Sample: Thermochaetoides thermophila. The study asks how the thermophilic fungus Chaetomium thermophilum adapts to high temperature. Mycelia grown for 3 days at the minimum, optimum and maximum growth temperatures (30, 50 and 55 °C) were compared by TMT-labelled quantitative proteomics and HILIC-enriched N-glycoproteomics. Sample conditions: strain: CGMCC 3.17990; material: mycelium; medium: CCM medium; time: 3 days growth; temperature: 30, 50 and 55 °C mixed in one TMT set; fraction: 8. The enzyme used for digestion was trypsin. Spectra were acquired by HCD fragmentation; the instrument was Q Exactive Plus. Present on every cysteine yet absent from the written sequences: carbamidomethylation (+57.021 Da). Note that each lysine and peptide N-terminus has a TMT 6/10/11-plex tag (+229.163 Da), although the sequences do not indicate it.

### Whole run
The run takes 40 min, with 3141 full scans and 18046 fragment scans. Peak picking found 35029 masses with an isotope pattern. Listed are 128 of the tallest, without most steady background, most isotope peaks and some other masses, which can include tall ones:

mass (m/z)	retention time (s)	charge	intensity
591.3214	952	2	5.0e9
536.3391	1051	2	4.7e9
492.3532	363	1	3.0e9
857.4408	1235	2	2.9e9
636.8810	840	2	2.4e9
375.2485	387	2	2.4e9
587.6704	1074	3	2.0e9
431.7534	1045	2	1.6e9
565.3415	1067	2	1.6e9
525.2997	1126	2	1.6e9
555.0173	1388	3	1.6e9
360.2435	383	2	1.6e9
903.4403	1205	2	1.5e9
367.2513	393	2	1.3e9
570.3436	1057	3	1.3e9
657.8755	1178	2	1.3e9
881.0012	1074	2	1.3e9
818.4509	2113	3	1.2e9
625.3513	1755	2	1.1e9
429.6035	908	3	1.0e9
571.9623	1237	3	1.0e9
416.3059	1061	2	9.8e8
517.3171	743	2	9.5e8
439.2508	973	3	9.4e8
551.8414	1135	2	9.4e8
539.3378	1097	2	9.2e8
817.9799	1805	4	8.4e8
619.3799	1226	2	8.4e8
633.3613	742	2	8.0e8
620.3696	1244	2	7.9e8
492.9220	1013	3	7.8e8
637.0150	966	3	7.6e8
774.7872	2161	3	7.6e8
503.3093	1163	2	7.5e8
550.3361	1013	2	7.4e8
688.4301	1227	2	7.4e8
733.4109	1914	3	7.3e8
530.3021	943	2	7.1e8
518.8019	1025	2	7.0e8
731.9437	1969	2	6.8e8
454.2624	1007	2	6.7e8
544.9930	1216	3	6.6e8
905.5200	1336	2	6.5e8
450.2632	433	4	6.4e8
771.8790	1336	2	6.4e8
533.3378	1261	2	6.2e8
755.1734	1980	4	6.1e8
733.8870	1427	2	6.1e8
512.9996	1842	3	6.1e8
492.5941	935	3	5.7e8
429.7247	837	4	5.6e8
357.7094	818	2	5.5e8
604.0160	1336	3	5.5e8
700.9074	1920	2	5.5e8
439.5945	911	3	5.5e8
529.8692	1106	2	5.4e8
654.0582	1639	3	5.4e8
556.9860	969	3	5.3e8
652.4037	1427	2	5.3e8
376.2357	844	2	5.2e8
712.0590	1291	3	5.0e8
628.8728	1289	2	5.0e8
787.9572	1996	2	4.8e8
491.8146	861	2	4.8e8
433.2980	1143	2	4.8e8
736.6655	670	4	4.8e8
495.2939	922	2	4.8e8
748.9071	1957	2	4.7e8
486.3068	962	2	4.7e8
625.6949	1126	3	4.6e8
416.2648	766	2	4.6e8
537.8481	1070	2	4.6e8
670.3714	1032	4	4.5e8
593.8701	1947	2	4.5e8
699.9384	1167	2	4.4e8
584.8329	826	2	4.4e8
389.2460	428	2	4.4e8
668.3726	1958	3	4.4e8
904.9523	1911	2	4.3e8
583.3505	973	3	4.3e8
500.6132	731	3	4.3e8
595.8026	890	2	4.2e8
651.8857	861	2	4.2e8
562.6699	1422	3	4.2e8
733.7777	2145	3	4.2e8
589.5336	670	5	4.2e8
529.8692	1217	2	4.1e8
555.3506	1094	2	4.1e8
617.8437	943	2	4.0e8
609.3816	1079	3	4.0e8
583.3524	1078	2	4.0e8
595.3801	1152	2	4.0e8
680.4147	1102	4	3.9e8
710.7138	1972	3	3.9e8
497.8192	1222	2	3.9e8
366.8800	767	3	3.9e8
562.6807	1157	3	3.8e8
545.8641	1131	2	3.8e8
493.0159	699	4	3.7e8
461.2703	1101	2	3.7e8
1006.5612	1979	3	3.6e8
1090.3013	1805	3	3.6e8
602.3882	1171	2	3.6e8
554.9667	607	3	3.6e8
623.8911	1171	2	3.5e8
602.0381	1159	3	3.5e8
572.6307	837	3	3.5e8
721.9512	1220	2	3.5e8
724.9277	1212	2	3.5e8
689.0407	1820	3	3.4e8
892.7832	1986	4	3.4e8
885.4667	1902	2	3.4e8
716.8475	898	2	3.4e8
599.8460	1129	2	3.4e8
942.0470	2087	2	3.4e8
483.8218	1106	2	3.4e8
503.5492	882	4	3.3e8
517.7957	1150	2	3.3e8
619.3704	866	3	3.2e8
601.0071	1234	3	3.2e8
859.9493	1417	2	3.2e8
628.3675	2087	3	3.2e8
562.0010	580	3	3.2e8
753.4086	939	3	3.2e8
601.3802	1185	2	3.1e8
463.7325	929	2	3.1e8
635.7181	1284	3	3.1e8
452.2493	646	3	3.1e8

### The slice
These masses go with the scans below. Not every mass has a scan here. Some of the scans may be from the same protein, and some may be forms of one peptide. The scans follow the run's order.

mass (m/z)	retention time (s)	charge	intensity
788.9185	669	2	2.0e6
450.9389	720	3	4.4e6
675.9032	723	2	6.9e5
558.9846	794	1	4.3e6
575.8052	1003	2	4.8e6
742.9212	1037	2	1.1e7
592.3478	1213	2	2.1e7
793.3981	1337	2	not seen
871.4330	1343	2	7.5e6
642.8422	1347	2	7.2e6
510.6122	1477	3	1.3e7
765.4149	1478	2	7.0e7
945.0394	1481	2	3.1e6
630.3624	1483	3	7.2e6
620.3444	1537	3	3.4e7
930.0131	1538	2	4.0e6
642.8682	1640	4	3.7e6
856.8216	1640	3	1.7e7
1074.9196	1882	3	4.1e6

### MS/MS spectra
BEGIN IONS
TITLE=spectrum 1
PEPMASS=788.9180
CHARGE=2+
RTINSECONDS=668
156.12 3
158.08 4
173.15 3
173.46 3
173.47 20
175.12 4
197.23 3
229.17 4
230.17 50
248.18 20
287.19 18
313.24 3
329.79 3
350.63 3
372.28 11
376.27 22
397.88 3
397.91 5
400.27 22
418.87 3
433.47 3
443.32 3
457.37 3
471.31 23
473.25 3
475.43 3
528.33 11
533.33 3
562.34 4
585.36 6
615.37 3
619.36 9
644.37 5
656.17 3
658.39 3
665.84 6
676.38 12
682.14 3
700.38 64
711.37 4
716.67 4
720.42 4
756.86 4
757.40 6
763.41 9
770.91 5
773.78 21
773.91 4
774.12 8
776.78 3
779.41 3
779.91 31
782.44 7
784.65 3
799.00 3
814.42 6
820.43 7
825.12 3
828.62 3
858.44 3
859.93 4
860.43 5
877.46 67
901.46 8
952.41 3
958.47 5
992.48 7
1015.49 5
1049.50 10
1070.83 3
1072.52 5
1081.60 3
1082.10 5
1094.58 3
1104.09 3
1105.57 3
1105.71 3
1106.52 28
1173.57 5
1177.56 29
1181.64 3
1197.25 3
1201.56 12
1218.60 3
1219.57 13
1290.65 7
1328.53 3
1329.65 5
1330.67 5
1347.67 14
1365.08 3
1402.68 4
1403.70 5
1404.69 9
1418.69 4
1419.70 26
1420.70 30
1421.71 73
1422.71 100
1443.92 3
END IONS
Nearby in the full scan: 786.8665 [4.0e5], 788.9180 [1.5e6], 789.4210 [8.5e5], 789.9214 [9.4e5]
Candidate sequences:
#1 GLAGGDGGSGGGEK: 0.99
Source protein: DNA helicase (CTHT_0067000, G0SGN6, Chaetomium thermophilum)
Peak labels: whole tag (230.17) | b1 (287.19) | a2 (372.28) | y1 (376.27) | b2 (400.27) | a3 (443.32) | b3 (471.31) | b4 (528.33) | y3 (562.34) | b5 (585.36) | y4 (619.36) | y5 (676.38) | b6 (700.38) | b7 (757.40) | y6 (763.41) | prec-H2O²⁺ (779.91) | b8 (814.42) | y7 (820.43) | y8-NH3 (860.43) | y8 (877.46) | b9 (901.46) | b10 (958.47) | y9 (992.48) | b11 (1015.49) | y10 (1049.50) | b12 (1072.52) | y11 (1106.52) | a13 (1173.57) | y12 (1177.56) | b13 (1201.56) | y13 (1290.65)

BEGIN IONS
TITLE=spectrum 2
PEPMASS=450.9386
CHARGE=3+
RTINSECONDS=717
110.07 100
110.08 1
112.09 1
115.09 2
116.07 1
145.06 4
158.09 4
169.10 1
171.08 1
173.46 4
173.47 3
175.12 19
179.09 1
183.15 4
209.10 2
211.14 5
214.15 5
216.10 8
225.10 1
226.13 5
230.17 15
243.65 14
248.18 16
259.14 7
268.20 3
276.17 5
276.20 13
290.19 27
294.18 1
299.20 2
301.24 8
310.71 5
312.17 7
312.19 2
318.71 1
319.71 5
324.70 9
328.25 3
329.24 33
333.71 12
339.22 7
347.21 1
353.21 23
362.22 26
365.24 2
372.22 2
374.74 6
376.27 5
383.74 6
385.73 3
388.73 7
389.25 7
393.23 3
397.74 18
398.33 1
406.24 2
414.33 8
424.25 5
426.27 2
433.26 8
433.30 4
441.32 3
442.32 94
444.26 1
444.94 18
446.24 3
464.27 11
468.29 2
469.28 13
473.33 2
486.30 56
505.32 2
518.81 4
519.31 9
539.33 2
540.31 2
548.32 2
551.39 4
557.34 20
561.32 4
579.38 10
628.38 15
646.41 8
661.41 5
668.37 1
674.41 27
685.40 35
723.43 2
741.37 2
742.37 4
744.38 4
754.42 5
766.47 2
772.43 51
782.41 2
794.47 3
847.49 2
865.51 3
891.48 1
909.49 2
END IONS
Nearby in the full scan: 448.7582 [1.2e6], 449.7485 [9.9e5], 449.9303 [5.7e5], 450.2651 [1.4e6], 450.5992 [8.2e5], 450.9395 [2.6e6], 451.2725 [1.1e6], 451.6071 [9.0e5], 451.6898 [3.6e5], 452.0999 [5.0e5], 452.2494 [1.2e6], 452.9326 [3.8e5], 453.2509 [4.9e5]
Candidate sequences:
#1 VLHSGAAPLTR: 0.99
Source protein: Uncharacterized protein (CTHT_0054110, G0SBM5, Chaetomium thermophilum)
Peak labels: immonium H (110.07) | immonium R-NH3 (112.09) | internal SG (145.06) | y1-NH3 (158.09) | internal AP (169.10) | y1 (175.12) | internal PL-CO (183.15) | internal PL (211.14) | internal SGA (216.10) | internal HS (225.10) | whole tag (230.17) | y4²⁺ (243.65) | y2-NH3 (259.14) | y2 (276.17) | b3²⁺ (290.19) | internal PLT-H2O (294.18) | a1 (301.24) | internal PLT (312.19) | b4-H2O²⁺ (324.70) | b1 (329.24) | b4²⁺ (333.71) | b5-H2O²⁺ (353.21) | b5²⁺ (362.22) | y3-NH3 (372.22) | b6-H2O²⁺ (388.73) | y3 (389.25) | b6²⁺ (397.74) | a2 (414.33) | b7-H2O²⁺ (424.25) | b7²⁺ (433.26) | b2 (442.32) | prec-H2O³⁺ (444.94) | y9-H2O²⁺ (446.24) | y4-H2O (468.29) | y4-NH3 (469.28) | y4 (486.30) | y5-H2O (539.33) | y5-NH3 (540.31) | a3 (551.39) | y5 (557.34) | b3 (579.38) | y6 (628.38) | y7-NH3 (668.37) | y7 (685.40) | b5 (723.43) | y8-H2O (754.42) | a6 (766.47) | y8 (772.43) | b6 (794.47) | b7-H2O (847.49) | b7 (865.51) | y9-H2O (891.48) | y9 (909.49)

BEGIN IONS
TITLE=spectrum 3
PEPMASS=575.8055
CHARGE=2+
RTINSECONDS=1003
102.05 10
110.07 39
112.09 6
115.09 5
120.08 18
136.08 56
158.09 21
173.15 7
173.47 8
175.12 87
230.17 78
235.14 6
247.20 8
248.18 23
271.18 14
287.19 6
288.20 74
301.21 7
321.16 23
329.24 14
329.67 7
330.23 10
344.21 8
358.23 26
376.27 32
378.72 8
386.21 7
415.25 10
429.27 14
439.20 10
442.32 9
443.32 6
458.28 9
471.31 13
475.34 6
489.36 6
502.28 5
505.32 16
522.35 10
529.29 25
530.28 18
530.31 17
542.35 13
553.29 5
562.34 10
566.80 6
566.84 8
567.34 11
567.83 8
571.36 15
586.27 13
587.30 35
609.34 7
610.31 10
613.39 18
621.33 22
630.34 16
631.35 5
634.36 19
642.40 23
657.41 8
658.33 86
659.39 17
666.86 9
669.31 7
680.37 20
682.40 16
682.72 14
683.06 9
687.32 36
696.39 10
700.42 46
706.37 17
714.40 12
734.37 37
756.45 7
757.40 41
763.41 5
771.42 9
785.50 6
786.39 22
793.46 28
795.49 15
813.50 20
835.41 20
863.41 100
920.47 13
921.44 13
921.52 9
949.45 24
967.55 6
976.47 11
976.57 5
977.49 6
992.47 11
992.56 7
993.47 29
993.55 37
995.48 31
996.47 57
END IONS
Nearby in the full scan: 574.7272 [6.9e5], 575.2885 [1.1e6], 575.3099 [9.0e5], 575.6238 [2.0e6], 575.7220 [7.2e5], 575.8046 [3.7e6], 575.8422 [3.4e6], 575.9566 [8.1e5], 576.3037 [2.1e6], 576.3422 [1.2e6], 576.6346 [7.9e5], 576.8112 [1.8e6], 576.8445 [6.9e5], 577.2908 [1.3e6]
Candidate sequences:
#1 GGGEGFELR: 0.90
Source protein: Phytanoyl-CoA dioxygenase family protein (CTHT_0043100, G0SAQ3, Chaetomium thermophilum)
Peak labels: immonium E (102.05) | immonium R-NH3 (112.09) | immonium F (120.08) | y1-NH3 (158.09) | y1 (175.12) | whole tag (230.17) | y2-NH3 (271.18) | b1 (287.19) | y2 (288.20) | b2 (344.21) | a4 (502.28) | b4 (530.28) | prec-H2O²⁺ (566.80) | b5 (587.30) | y5 (621.33) | a6 (706.37) | b6 (734.37) | a7 (835.41) | b7 (863.41)
Probably mixed in: QIAASIYR (2+, m/z 575.84): b2 (471.31) | b3 (542.35) | y5 (609.34) | b4 (613.39) | y6 (680.37) | b5 (700.42) | y7 (793.46) | b6 (813.50) | b7 (976.57)

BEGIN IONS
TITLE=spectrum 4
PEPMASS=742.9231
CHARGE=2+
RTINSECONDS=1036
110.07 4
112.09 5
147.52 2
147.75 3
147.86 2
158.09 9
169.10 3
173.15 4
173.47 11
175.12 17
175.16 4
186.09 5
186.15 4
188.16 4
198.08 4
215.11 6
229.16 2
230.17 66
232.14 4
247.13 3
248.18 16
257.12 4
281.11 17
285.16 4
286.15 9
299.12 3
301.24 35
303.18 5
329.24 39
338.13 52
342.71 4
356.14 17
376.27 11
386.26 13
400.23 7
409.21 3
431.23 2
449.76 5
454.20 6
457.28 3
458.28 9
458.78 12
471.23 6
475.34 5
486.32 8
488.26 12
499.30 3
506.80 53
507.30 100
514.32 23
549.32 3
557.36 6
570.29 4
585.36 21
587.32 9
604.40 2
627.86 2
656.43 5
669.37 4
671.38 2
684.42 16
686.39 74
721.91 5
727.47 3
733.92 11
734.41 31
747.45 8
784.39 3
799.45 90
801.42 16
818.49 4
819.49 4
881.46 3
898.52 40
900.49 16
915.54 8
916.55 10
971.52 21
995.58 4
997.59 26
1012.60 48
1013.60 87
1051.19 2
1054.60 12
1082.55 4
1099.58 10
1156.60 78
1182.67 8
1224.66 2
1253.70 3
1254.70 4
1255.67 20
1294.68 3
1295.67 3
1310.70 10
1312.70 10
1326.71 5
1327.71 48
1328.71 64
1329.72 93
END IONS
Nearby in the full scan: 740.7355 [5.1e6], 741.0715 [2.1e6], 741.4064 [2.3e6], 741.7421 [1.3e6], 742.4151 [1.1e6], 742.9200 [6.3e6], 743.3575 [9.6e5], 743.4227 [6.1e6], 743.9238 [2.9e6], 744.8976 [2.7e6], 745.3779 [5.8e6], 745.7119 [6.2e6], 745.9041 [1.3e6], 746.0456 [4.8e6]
Candidate sequences:
#1 VGQAVDVVGQAGR: 0.99
Source protein: 26S proteasome regulatory subunit RPN1 (CTHT_0033320, G0S5K9, Chaetomium thermophilum)
Peak labels: immonium R-NH3 (112.09) | y1-NH3 (158.09) | y1 (175.12) | internal GQ (186.09) | y2-NH3 (215.11) | whole tag (230.17) | y2 (232.14) | internal GQA (257.12) | internal VGQ (285.16) | y3-NH3 (286.15) | a1 (301.24) | y3 (303.18) | b1 (329.24) | b2 (386.26) | y4 (431.23) | y5-NH3 (471.23) | a3 (486.32) | y5 (488.26) | b3 (514.32) | a4 (557.36) | b4 (585.36) | y6 (587.32) | a5 (656.43) | y7-NH3 (669.37) | b5 (684.42) | y7 (686.39) | prec-H2O²⁺ (733.92) | prec-NH3²⁺ (734.41) | y8-NH3 (784.39) | b6 (799.45) | y8 (801.42) | b7 (898.52) | y9 (900.49) | y10 (971.52) | b8 (997.59) | b9 (1054.60) | y11-NH3 (1082.55) | y11 (1099.58) | y12 (1156.60) | b10 (1182.67) | b11 (1253.70)

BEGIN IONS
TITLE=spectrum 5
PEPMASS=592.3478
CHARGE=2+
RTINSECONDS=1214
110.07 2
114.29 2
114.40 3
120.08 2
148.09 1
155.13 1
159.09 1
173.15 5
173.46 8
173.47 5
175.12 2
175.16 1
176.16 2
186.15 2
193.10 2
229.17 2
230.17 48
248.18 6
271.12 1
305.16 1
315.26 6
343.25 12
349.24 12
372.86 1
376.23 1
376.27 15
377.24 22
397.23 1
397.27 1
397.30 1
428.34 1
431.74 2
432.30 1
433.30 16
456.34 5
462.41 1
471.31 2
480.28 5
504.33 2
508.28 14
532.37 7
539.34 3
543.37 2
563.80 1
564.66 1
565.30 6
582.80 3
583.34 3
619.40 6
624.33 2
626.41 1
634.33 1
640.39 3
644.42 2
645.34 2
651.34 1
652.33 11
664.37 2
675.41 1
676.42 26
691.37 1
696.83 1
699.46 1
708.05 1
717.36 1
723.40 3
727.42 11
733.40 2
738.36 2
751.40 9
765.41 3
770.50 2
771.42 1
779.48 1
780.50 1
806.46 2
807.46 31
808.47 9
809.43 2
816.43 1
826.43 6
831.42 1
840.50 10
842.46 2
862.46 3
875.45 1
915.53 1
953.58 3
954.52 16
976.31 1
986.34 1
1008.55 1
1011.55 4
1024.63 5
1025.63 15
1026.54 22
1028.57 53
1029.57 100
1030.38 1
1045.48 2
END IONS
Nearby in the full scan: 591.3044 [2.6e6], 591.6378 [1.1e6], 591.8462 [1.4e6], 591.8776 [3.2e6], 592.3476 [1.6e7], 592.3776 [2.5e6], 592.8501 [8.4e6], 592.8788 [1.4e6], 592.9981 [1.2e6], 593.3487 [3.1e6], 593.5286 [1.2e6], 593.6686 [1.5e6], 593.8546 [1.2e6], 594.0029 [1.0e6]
Candidate sequences:
#1 FMGSVGK: 0.99
Source protein: Uncharacterized protein (CTHT_0054110, G0SBM5, Chaetomium thermophilum)
Peak labels: immonium F (120.08) | whole tag (230.17) | a1 (349.24) | y1 (376.27) | b1 (377.24) | y2 (433.30) | a2 (480.28) | b2 (508.28) | y3 (532.37) | b3 (565.30) | prec-H2O²⁺ (583.34) | y4 (619.40) | a4 (624.33) | b4-H2O (634.33) | b4 (652.33) | y5 (676.42) | a5 (723.40) | b5 (751.40) | y6 (807.46)

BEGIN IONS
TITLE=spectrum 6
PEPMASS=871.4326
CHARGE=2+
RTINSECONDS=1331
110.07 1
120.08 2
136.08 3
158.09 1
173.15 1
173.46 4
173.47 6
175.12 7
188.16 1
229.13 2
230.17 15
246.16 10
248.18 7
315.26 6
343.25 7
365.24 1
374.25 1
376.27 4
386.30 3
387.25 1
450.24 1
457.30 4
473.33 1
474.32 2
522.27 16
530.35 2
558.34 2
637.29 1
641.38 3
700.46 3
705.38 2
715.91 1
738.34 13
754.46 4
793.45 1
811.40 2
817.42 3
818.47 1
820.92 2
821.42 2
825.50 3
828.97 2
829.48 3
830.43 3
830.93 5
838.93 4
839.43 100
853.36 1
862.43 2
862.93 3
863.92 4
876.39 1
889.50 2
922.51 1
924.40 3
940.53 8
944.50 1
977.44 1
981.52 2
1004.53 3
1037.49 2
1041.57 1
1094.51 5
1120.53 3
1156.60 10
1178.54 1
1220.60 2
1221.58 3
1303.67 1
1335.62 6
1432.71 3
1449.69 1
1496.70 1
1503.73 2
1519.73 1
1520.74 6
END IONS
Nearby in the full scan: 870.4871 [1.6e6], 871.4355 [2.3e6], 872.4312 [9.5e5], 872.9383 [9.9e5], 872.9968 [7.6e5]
Candidate sequences:
#1 LNTM(ox)IADTDFEAR: 0.99
Source protein: Putative 37S ribosomal protein (CTHT_0066870, G0SGM5, Chaetomium thermophilum)
Peak labels: immonium F (120.08) | y1-NH3 (158.09) | y1 (175.12) | y2-NH3 (229.13) | whole tag (230.17) | y2 (246.16) | a1 (315.26) | b1 (343.25) | b2 (457.30) | y4 (522.27) | a3 (530.35) | b3 (558.34) | y5 (637.29) | b4-CH4SO (641.38) | b4 (705.38) | y6 (738.34) | b5-CH4SO (754.46) | b5 (818.47) | b6-CH4SO (825.50) | prec-CH4SO²⁺ (839.43) | y7 (853.36) | prec-H2O²⁺ (862.43) | prec-NH3²⁺ (862.93) | b6 (889.50) | y8 (924.40) | b7-CH4SO (940.53) | b7 (1004.53) | y9 (1037.49) | b8-CH4SO (1041.57) | y10-CH4SO (1120.53) | b9-CH4SO (1156.60) | b9 (1220.60) | b10-CH4SO (1303.67) | y12-CH4SO (1335.62) | b11-CH4SO (1432.71) | b11 (1496.70)

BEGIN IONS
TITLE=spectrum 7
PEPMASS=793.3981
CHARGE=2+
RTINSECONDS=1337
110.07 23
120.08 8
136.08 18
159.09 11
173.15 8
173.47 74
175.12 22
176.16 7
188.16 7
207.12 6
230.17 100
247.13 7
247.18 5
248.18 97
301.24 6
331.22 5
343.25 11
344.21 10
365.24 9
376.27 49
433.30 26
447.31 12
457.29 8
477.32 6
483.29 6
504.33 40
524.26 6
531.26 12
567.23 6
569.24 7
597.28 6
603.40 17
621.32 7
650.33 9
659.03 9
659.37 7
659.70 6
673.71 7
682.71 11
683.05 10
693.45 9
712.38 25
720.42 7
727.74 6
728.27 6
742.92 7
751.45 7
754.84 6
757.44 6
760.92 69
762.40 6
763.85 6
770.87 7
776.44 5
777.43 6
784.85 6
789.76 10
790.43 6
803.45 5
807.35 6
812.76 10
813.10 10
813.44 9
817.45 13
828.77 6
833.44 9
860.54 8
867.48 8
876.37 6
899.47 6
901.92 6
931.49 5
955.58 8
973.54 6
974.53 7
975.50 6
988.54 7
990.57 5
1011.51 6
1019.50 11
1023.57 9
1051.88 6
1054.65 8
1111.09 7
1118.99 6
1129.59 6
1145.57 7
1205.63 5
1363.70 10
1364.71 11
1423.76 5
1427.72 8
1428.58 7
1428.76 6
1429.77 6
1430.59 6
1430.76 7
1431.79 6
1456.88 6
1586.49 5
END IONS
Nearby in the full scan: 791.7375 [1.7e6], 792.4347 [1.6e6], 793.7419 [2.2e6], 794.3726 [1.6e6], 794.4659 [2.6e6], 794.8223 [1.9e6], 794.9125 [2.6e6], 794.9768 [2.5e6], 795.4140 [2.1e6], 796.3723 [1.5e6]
Candidate sequences: unknown

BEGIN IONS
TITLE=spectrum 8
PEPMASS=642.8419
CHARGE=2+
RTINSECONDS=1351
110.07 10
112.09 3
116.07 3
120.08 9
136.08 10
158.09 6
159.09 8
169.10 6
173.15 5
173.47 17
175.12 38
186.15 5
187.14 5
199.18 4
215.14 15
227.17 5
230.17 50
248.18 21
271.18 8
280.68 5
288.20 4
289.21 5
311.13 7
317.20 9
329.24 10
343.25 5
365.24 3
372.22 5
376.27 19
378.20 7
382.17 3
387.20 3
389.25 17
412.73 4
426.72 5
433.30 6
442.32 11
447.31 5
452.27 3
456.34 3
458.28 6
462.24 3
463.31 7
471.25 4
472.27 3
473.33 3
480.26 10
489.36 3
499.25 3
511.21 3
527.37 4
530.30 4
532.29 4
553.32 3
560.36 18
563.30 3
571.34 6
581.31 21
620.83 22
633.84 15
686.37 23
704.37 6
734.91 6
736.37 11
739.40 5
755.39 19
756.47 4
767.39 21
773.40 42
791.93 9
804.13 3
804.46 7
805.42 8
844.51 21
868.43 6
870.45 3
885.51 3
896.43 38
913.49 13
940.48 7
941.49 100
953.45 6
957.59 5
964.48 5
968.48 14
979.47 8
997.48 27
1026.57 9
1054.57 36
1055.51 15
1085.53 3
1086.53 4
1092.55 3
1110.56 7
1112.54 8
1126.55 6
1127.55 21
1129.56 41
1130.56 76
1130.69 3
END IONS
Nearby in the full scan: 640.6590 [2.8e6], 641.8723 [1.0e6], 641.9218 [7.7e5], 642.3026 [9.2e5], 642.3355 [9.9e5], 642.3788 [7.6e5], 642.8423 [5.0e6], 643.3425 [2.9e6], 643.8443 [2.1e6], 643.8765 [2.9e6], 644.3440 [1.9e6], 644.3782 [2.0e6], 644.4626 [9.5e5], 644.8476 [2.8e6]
Candidate sequences:
#1 SYTWETLR: 0.99
Source protein: Uncharacterized protein (CTHT_0054110, G0SBM5, Chaetomium thermophilum)
Peak labels: immonium R-NH3 (112.09) | immonium Y (136.08) | y1-NH3 (158.09) | immonium W (159.09) | y1 (175.12) | whole tag (230.17) | y2-NH3 (271.18) | y2 (288.20) | a1 (289.21) | b1 (317.20) | y3-NH3 (372.22) | y3 (389.25) | a2 (452.27) | b2 (480.26) | a3 (553.32) | b3-H2O (563.30) | b3 (581.31) | prec-H2O²⁺ (633.84) | y5-H2O (686.37) | y5 (704.37) | a4 (739.40) | b4 (767.39) | y6 (805.42) | a5 (868.43) | b5 (896.43) | y7 (968.48) | b6-H2O (979.47) | b6 (997.48) | b7-H2O (1092.55) | b7 (1110.56)

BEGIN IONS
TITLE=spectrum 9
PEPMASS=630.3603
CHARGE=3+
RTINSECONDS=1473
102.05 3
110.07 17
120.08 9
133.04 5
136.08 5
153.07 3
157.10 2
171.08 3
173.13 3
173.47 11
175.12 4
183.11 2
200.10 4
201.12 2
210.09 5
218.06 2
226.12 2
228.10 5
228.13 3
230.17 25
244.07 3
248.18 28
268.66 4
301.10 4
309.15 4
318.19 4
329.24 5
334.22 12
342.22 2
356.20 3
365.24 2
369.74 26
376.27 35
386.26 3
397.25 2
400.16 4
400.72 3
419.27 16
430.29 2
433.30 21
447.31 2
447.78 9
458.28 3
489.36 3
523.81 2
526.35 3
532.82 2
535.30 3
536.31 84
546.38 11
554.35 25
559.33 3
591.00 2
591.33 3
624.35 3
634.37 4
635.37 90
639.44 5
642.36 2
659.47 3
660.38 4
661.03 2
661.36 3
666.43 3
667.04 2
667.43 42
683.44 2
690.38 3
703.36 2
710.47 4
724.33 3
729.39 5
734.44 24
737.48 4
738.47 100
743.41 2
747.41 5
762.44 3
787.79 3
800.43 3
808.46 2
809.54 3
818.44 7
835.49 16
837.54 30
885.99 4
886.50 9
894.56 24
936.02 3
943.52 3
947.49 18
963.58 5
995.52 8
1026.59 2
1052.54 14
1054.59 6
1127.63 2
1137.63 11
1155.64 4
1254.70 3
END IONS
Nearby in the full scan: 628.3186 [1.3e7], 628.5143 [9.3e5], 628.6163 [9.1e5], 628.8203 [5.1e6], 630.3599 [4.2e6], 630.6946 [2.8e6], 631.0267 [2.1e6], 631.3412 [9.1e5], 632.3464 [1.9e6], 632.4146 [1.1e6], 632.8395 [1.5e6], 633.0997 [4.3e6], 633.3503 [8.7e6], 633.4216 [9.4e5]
Candidate sequences:
#1 VGPALAVGCTVVCK: 0.99
Source protein: Succinate-semialdehyde dehydrogenase (CTHT_0073510, G0SHV5, Chaetomium thermophilum)
Peak labels: immonium C(cam) (133.04) | internal VG (157.10) | internal TV-CO (173.13) | internal TV-H2O (183.11) | internal TV (201.12) | internal GC (218.06) | internal GPA (226.12) | internal AVG (228.13) | whole tag (230.17) | y2²⁺ (268.66) | y3²⁺ (318.19) | b1 (329.24) | y1 (376.27) | b2 (386.26) | a4 (526.35) | y2 (536.31) | b4 (554.35) | prec-H2O³⁺ (624.35) | y3 (635.37) | a5 (639.44) | b5 (667.43) | a6 (710.47) | y4 (734.44) | b6 (738.47) | y12-H2O²⁺ (743.41) | a7 (809.54) | y5 (835.49) | b7 (837.54) | b8 (894.56) | y6 (995.52) | a9 (1026.59) | y7 (1052.54) | b9 (1054.59) | b10-H2O (1137.63) | b10 (1155.64) | b11 (1254.70)

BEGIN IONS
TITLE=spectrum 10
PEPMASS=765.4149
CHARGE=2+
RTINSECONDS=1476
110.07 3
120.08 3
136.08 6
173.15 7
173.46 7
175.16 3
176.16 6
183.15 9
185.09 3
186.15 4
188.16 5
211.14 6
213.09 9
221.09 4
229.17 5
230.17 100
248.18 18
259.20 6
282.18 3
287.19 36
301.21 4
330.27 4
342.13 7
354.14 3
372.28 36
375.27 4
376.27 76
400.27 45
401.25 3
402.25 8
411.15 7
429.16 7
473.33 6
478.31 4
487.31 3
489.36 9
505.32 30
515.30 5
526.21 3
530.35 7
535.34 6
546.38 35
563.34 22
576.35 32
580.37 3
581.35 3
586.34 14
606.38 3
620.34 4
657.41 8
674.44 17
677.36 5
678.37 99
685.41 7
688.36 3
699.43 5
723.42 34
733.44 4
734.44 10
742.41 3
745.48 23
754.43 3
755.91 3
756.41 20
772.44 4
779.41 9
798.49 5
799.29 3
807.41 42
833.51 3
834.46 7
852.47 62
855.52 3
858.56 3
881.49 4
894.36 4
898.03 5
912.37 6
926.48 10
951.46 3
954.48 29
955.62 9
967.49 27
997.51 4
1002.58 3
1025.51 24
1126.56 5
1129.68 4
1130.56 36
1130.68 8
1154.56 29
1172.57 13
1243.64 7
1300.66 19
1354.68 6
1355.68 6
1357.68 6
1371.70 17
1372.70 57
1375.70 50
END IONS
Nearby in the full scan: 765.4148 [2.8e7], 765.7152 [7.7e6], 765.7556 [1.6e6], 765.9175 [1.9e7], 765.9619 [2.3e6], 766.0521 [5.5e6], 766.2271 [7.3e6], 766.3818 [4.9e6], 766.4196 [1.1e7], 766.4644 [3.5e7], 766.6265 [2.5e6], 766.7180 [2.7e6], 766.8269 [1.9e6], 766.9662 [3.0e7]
Candidate sequences:
#1 GIYDEFAEK: 0.99
Source protein: Succinate-semialdehyde dehydrogenase (CTHT_0073510, G0SHV5, Chaetomium thermophilum)
Peak labels: immonium F (120.08) | immonium Y (136.08) | whole tag (230.17) | a1 (259.20) | b1 (287.19) | a2 (372.28) | y1 (376.27) | b2 (400.27) | y2-H2O (487.31) | y2 (505.32) | a3 (535.34) | b3 (563.34) | y3 (576.35) | b4 (678.37) | y4 (723.42) | prec-H2O²⁺ (756.41) | a5 (779.41) | b5 (807.41) | y5-H2O (834.46) | y5 (852.47) | a6 (926.48) | b6 (954.48) | y6 (967.49) | a7 (997.51) | b7 (1025.51) | a8 (1126.56) | y7 (1130.56) | b8 (1154.56) | y8 (1243.64)

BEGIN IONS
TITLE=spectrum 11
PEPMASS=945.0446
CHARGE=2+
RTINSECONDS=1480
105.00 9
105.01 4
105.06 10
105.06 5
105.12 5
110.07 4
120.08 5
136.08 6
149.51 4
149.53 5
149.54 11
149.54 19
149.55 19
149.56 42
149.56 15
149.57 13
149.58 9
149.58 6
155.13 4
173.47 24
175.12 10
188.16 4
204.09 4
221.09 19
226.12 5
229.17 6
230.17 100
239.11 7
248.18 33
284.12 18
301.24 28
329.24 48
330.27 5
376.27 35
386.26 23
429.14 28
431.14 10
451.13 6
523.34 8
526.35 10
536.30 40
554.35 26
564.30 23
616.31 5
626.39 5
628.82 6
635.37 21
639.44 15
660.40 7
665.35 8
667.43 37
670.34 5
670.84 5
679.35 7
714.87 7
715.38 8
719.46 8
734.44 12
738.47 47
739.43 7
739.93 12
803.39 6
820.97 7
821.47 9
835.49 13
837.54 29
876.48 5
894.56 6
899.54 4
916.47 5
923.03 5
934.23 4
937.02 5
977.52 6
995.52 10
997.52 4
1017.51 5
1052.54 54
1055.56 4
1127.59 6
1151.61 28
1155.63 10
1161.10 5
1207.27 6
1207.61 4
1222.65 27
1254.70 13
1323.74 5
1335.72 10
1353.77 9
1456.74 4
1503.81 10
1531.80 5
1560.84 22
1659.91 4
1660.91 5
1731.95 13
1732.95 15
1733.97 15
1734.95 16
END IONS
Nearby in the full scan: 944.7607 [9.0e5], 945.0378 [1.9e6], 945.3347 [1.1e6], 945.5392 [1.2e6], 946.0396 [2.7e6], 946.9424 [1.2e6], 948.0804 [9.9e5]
The same neutral mass as scan 9, in a different charge state and at about the same time. Shared peaks include scan 9's b11, y1, y2, y3, y4, y5, y6 and y7.
Candidate sequences:
#1 VGPALAVGCTVVCK: 0.90
Source protein: Succinate-semialdehyde dehydrogenase (CTHT_0073510, G0SHV5, Chaetomium thermophilum)
Peak labels: internal GPA (226.12) | whole tag (230.17) | a1 (301.24) | b1 (329.24) | y1 (376.27) | b2 (386.26) | a4 (526.35) | y2 (536.30) | b4 (554.35) | y3 (635.37) | a5 (639.44) | b5 (667.43) | y4 (734.44) | b6 (738.47) | y5 (835.49) | b7 (837.54) | b8 (894.56) | y6 (995.52) | y7 (1052.54) | y8 (1151.61) | b10 (1155.63) | y9 (1222.65) | b11 (1254.70) | y10 (1335.72) | b12 (1353.77) | y12 (1503.81) | y13 (1560.84)

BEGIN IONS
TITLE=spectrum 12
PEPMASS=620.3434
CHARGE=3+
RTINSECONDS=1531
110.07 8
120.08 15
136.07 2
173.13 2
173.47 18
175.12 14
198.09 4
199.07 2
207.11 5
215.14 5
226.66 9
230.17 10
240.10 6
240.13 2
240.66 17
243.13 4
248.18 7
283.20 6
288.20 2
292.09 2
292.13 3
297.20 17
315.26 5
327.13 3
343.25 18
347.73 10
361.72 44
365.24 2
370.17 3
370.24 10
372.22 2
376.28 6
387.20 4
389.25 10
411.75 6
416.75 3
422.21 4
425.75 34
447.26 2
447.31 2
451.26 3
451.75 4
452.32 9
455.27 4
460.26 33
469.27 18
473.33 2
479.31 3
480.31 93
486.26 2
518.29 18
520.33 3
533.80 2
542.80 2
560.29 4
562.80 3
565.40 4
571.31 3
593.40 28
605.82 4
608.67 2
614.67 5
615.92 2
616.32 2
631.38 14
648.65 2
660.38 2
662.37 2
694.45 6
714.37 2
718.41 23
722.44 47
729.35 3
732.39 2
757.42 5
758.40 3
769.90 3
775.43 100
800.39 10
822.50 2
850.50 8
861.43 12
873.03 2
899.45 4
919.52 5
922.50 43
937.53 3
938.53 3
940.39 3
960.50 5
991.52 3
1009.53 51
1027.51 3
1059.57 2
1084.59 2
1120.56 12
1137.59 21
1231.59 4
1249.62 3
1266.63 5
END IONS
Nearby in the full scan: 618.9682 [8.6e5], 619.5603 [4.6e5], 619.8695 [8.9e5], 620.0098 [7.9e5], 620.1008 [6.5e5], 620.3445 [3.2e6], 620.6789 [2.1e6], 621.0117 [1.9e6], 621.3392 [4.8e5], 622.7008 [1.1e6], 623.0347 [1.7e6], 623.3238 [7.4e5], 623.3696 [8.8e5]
Candidate sequences:
#1 LHLEQSFGSIETLR: 0.99
Source protein: Putative 37S ribosomal protein (CTHT_0066870, G0SGM5, Chaetomium thermophilum)
Peak labels: immonium H (110.07) | immonium F (120.08) | y1 (175.12) | internal TL (215.14) | whole tag (230.17) | b2²⁺ (240.66) | internal LE (243.13) | y2 (288.20) | internal SFG (292.13) | b3²⁺ (297.20) | a1 (315.26) | b1 (343.25) | b4²⁺ (361.72) | y3-NH3 (372.22) | y3 (389.25) | b5-H2O²⁺ (416.75) | b5²⁺ (425.75) | a2 (452.32) | b6-H2O²⁺ (460.26) | b6²⁺ (469.27) | b2 (480.31) | y4 (518.29) | b7-H2O²⁺ (533.80) | b7²⁺ (542.80) | y10-H2O²⁺ (560.29) | b8-NH3²⁺ (562.80) | a3 (565.40) | b8²⁺ (571.31) | b3 (593.40) | b9-H2O²⁺ (605.82) | prec-NH3³⁺ (614.67) | y5 (631.38) | b10-H2O²⁺ (662.37) | a4 (694.45) | y6 (718.41) | b4 (722.44) | y7-H2O (757.42) | y7-NH3 (758.40) | y7 (775.43) | a5 (822.50) | b5 (850.50) | b6-H2O (919.52) | y8 (922.50) | b6 (937.53) | b6 isotope (938.53) | y9-H2O (991.52) | y9 (1009.53) | b7 (1084.59) | y10-NH3 (1120.56) | y10 (1137.59) | y11 (1266.63)

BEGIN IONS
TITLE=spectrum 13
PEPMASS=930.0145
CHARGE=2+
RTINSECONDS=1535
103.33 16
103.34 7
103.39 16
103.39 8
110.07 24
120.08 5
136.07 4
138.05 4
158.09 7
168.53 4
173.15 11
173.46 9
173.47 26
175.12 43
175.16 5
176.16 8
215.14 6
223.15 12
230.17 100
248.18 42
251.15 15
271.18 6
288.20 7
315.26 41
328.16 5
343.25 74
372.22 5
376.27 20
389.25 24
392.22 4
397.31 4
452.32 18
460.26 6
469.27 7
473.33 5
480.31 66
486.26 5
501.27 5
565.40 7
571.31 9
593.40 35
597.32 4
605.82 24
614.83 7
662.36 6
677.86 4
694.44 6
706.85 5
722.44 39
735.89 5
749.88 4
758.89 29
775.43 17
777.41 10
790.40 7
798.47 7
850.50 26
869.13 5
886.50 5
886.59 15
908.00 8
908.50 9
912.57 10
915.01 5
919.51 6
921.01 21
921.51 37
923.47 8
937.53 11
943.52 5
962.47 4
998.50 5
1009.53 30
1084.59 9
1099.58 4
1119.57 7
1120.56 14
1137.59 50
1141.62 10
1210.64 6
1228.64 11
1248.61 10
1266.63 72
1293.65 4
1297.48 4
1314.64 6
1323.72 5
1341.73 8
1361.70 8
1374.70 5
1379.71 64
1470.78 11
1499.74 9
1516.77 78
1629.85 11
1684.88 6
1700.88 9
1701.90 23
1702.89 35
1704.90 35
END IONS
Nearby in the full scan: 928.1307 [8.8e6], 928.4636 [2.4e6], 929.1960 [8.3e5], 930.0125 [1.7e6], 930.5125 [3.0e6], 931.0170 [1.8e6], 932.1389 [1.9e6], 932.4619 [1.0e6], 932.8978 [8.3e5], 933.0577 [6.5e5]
The same neutral mass as scan 12, in a different charge state and at about the same time. Recurring here: scan 12's b8²⁺, y1, y2, y3, y7, y9, y10 and y11.
Candidate sequences:
#1 LHLEQSFGSIETLR: 0.99
Source protein: Putative 37S ribosomal protein (CTHT_0066870, G0SGM5, Chaetomium thermophilum)
Peak labels: immonium H (110.07) | immonium F (120.08) | y1-NH3 (158.09) | y1 (175.12) | internal TL (215.14) | internal HL-CO (223.15) | whole tag (230.17) | internal HL (251.15) | y2-NH3 (271.18) | y2 (288.20) | a1 (315.26) | b1 (343.25) | y3-NH3 (372.22) | y3 (389.25) | a2 (452.32) | b2 (480.31) | y4-NH3 (501.27) | a3 (565.40) | b8²⁺ (571.31) | b3 (593.40) | b9-H2O²⁺ (605.82) | b9²⁺ (614.83) | b10-H2O²⁺ (662.36) | a4 (694.44) | b4 (722.44) | b11²⁺ (735.89) | y13-H2O²⁺ (749.88) | y13²⁺ (758.89) | y7 (775.43) | b12-H2O²⁺ (777.41) | b5 (850.50) | b6-H2O (919.51) | prec-H2O²⁺ (921.01) | prec-NH3²⁺ (921.51) | b6 (937.53) | y9 (1009.53) | b7 (1084.59) | y10-H2O (1119.57) | y10-NH3 (1120.56) | y10 (1137.59) | b8 (1141.62) | b9-H2O (1210.64) | b9 (1228.64) | y11-H2O (1248.61) | y11 (1266.63) | b10-H2O (1323.72) | b10 (1341.73) | y12-H2O (1361.70) | y12 (1379.71) | b11 (1470.78) | y13-NH3 (1499.74) | y13 (1516.77)

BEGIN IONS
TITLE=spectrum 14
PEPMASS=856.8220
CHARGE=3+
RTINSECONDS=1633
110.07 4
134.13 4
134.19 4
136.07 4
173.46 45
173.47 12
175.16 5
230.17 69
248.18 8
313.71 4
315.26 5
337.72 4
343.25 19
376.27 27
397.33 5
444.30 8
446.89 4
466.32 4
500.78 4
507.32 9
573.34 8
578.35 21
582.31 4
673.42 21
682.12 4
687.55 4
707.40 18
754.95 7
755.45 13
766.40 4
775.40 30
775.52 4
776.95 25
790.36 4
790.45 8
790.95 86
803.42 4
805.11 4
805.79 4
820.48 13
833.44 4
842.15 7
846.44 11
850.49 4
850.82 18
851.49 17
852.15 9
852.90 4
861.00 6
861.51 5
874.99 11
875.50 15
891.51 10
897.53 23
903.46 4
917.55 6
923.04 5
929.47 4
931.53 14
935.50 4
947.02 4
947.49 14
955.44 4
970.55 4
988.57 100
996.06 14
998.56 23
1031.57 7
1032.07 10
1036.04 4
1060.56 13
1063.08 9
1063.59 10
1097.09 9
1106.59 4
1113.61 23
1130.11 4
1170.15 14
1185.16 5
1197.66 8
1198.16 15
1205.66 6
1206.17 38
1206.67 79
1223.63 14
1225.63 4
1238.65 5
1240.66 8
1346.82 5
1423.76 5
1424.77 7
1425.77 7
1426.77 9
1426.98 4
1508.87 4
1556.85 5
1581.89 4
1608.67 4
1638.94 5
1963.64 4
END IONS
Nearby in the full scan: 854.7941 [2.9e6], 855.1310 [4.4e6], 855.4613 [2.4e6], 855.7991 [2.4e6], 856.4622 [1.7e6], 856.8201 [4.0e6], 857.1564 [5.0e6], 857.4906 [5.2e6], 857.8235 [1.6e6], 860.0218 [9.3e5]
Candidate sequences:
#1 LTESDATLYKPALEAMK: 0.99
Source protein: 26S proteasome regulatory subunit RPN1 (CTHT_0033320, G0S5K9, Chaetomium thermophilum)
Peak labels: immonium Y (136.07) | whole tag (230.17) | a1 (315.26) | b1 (343.25) | y1 (376.27) | b2 (444.30) | y2 (507.32) | b3 (573.34) | y3 (578.35) | y8²⁺ (673.42) | y4 (707.40) | y9²⁺ (754.95) | b5 (775.40) | b10²⁺ (790.95) | y5 (820.48) | b6 (846.44) | prec-H2O³⁺ (850.82) | b12²⁺ (874.99) | b12²⁺ isotope (875.50) | y6 (891.51) | y12²⁺ (897.53) | b7-H2O (929.47) | b13²⁺ (931.53) | b7 (947.49) | y7-H2O (970.55) | y7 (988.57) | b14²⁺ (996.06) | y14²⁺ (998.56) | b15²⁺ (1031.57) | b15²⁺ isotope (1032.07) | b8 (1060.56) | y15²⁺ (1063.08) | b16²⁺ (1097.09) | y16²⁺ (1113.61) | b9 (1223.63) | y9 (1508.87)

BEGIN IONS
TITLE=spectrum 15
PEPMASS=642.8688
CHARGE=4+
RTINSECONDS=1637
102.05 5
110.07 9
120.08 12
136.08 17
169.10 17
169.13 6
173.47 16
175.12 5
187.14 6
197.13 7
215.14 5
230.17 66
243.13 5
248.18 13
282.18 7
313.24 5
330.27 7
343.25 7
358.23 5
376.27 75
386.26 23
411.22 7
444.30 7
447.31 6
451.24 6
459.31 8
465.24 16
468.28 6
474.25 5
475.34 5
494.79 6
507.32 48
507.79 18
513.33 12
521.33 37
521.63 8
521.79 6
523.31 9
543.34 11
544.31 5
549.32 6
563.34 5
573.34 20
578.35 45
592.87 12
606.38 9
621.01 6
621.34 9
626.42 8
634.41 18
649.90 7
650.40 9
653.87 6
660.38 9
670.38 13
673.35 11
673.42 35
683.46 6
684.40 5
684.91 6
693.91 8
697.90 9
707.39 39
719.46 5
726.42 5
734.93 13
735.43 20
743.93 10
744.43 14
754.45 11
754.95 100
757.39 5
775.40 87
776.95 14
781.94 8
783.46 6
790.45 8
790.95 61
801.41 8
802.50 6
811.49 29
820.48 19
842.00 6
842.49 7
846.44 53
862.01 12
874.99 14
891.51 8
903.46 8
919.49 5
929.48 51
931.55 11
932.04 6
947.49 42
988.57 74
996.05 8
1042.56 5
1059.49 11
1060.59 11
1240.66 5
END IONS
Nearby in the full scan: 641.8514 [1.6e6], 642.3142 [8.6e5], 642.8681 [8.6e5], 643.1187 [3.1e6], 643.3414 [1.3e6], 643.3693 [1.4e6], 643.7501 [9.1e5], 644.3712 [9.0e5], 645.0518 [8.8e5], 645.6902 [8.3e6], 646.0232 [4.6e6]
Same neutral mass as scan 14, at another charge and at about the same time. Recurring here: scan 14's y2, y3, y4, y5, y6, y7, y8²⁺ and y9²⁺.
Candidate sequences:
#1 LTESDATLYKPALEAMK: 0.99
Source protein: 26S proteasome regulatory subunit RPN1 (CTHT_0033320, G0S5K9, Chaetomium thermophilum)
Peak labels: immonium E (102.05) | immonium Y (136.08) | internal PA (169.10) | internal TL-CO (187.14) | internal TL-H2O (197.13) | internal TL (215.14) | whole tag (230.17) | internal LE (243.13) | internal PAL (282.18) | b1 (343.25) | y1 (376.27) | internal PALE (411.22) | b2 (444.30) | y7²⁺ (494.79) | y2 (507.32) | internal YK (521.33) | b3 (573.34) | y3 (578.35) | internal LYK (634.41) | b4 (660.38) | y8²⁺ (673.42) | y4 (707.39) | y9²⁺ (754.95) | b5-H2O (757.39) | b5 (775.40) | b10-H2O²⁺ (781.94) | b10²⁺ (790.95) | y10²⁺ (811.49) | y5 (820.48) | b6 (846.44) | y11²⁺ (862.01) | b12²⁺ (874.99) | y6 (891.51) | a7 (919.49) | b7-H2O (929.48) | b7 (947.49) | y7 (988.57) | b14²⁺ (996.05) | b8-H2O (1042.56)

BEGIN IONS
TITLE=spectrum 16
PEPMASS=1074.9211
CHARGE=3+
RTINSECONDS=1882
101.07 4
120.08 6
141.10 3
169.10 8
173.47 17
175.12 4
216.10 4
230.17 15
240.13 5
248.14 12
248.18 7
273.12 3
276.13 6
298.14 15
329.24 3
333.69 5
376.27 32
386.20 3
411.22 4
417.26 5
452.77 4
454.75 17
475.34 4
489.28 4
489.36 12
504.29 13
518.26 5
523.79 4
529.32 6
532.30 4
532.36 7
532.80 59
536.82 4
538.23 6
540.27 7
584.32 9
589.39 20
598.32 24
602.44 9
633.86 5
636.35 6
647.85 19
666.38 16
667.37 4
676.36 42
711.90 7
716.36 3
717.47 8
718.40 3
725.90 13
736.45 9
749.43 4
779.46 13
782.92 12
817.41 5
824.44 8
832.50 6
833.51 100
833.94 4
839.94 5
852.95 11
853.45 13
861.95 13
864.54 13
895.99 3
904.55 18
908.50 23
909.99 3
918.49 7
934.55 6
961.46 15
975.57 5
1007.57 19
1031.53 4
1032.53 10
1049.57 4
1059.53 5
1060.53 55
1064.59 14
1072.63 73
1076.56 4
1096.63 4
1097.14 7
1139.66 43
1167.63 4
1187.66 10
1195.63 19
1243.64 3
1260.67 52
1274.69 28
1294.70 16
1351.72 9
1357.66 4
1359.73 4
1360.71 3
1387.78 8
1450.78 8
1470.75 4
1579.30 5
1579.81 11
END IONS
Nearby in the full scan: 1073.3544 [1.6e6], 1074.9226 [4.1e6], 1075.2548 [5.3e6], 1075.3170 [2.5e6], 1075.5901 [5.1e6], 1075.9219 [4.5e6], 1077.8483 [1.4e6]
Candidate sequences:
#1 VAEHLEVGMVGVNTGLISDPAAPFGGVK: 0.99
Source protein: Succinate-semialdehyde dehydrogenase (CTHT_0073510, G0SHV5, Chaetomium thermophilum)
Peak labels: immonium F (120.08) | internal PA-CO (141.10) | internal PA (169.10) | internal NT (216.10) | whole tag (230.17) | internal PAA (240.13) | internal NTG (273.12) | b1 (329.24) | b4²⁺ (333.69) | y1 (376.27) | internal NTGL (386.20) | y6²⁺ (417.26) | y7²⁺ (452.77) | b6²⁺ (454.75) | y2 (475.34) | b7²⁺ (504.29) | b8-H2O²⁺ (523.79) | b3 (529.32) | y3 (532.36) | b8²⁺ (532.80) | y9²⁺ (536.82) | y4 (589.39) | b9²⁺ (598.32) | b10²⁺ (647.85) | b4 (666.38) | b11²⁺ (676.36) | b12²⁺ (725.90) | y5 (736.45) | b5 (779.46) | b13²⁺ (782.92) | b14-H2O²⁺ (824.44) | y6 (833.51) | b15-H2O²⁺ (852.95) | b15-NH3²⁺ (853.45) | b15²⁺ (861.95) | y7 (904.55) | b6 (908.50) | b16-NH3²⁺ (909.99) | b16²⁺ (918.49) | y8 (975.57) | b7 (1007.57) | b8 (1064.59) | y9 (1072.63) | a9 (1167.63) | y10 (1187.66) | b9 (1195.63) | y11 (1274.69) | b10 (1294.70) | b11 (1351.72) | y12 (1387.78) | b12 (1450.78)

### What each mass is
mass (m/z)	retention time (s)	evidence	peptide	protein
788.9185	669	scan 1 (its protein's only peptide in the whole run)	GLAGGDGGSGGGEK	DNA helicase (G0SGN6) (rests on one peptide)
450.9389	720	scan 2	VLHSGAAPLTR	Uncharacterized protein (G0SBM5)
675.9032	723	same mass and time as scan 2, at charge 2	VLHSGAAPLTR	Uncharacterized protein (G0SBM5)
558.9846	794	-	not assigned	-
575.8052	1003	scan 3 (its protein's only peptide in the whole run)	GGGEGFELR	Phytanoyl-CoA dioxygenase family protein (G0SAQ3) (rests on one peptide)
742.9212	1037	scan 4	VGQAVDVVGQAGR	26S proteasome regulatory subunit RPN1 (G0S5K9)
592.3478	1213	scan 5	FMGSVGK	Uncharacterized protein (G0SBM5)
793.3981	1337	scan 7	not assigned	-
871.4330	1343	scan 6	LNTM(ox)IADTDFEAR	Putative 37S ribosomal protein (G0SGM5)
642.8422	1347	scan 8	SYTWETLR	Uncharacterized protein (G0SBM5)
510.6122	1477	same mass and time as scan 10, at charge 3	GIYDEFAEK	Succinate-semialdehyde dehydrogenase (G0SHV5)
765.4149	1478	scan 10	GIYDEFAEK	Succinate-semialdehyde dehydrogenase (G0SHV5)
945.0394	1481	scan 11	VGPALAVGCTVVCK	Succinate-semialdehyde dehydrogenase (G0SHV5)
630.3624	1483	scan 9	VGPALAVGCTVVCK	Succinate-semialdehyde dehydrogenase (G0SHV5)
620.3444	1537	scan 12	LHLEQSFGSIETLR	Putative 37S ribosomal protein (G0SGM5)
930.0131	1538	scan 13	LHLEQSFGSIETLR	Putative 37S ribosomal protein (G0SGM5)
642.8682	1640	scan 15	LTESDATLYKPALEAMK	26S proteasome regulatory subunit RPN1 (G0S5K9)
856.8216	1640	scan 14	LTESDATLYKPALEAMK	26S proteasome regulatory subunit RPN1 (G0S5K9)
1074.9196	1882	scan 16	VAEHLEVGMVGVNTGLISDPAAPFGGVK	Succinate-semialdehyde dehydrogenase (G0SHV5)

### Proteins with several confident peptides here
- Scans 2, 5 and 8: 3 peptides of Uncharacterized protein (CTHT_0054110, G0SBM5, Chaetomium thermophilum). These scans cover residues 44-51, 310-320 and 358-364 of its 555 residues.
- Scans 4, 14 and 15: 2 peptides of 26S proteasome regulatory subunit RPN1 (CTHT_0033320, G0S5K9, Chaetomium thermophilum). These scans cover residues 67-83 and 838-850 of its 902 residues.
- Scans 6, 12 and 13: 2 peptides of Putative 37S ribosomal protein (CTHT_0066870, G0SGM5, Chaetomium thermophilum). These scans cover residues 77-89 and 137-150 of its 308 residues.
- Scans 9, 10, 11 and 16: 3 peptides of Succinate-semialdehyde dehydrogenase (CTHT_0073510, G0SHV5, Chaetomium thermophilum). These scans cover residues 171-184, 306-314 and 436-463 of its 495 residues.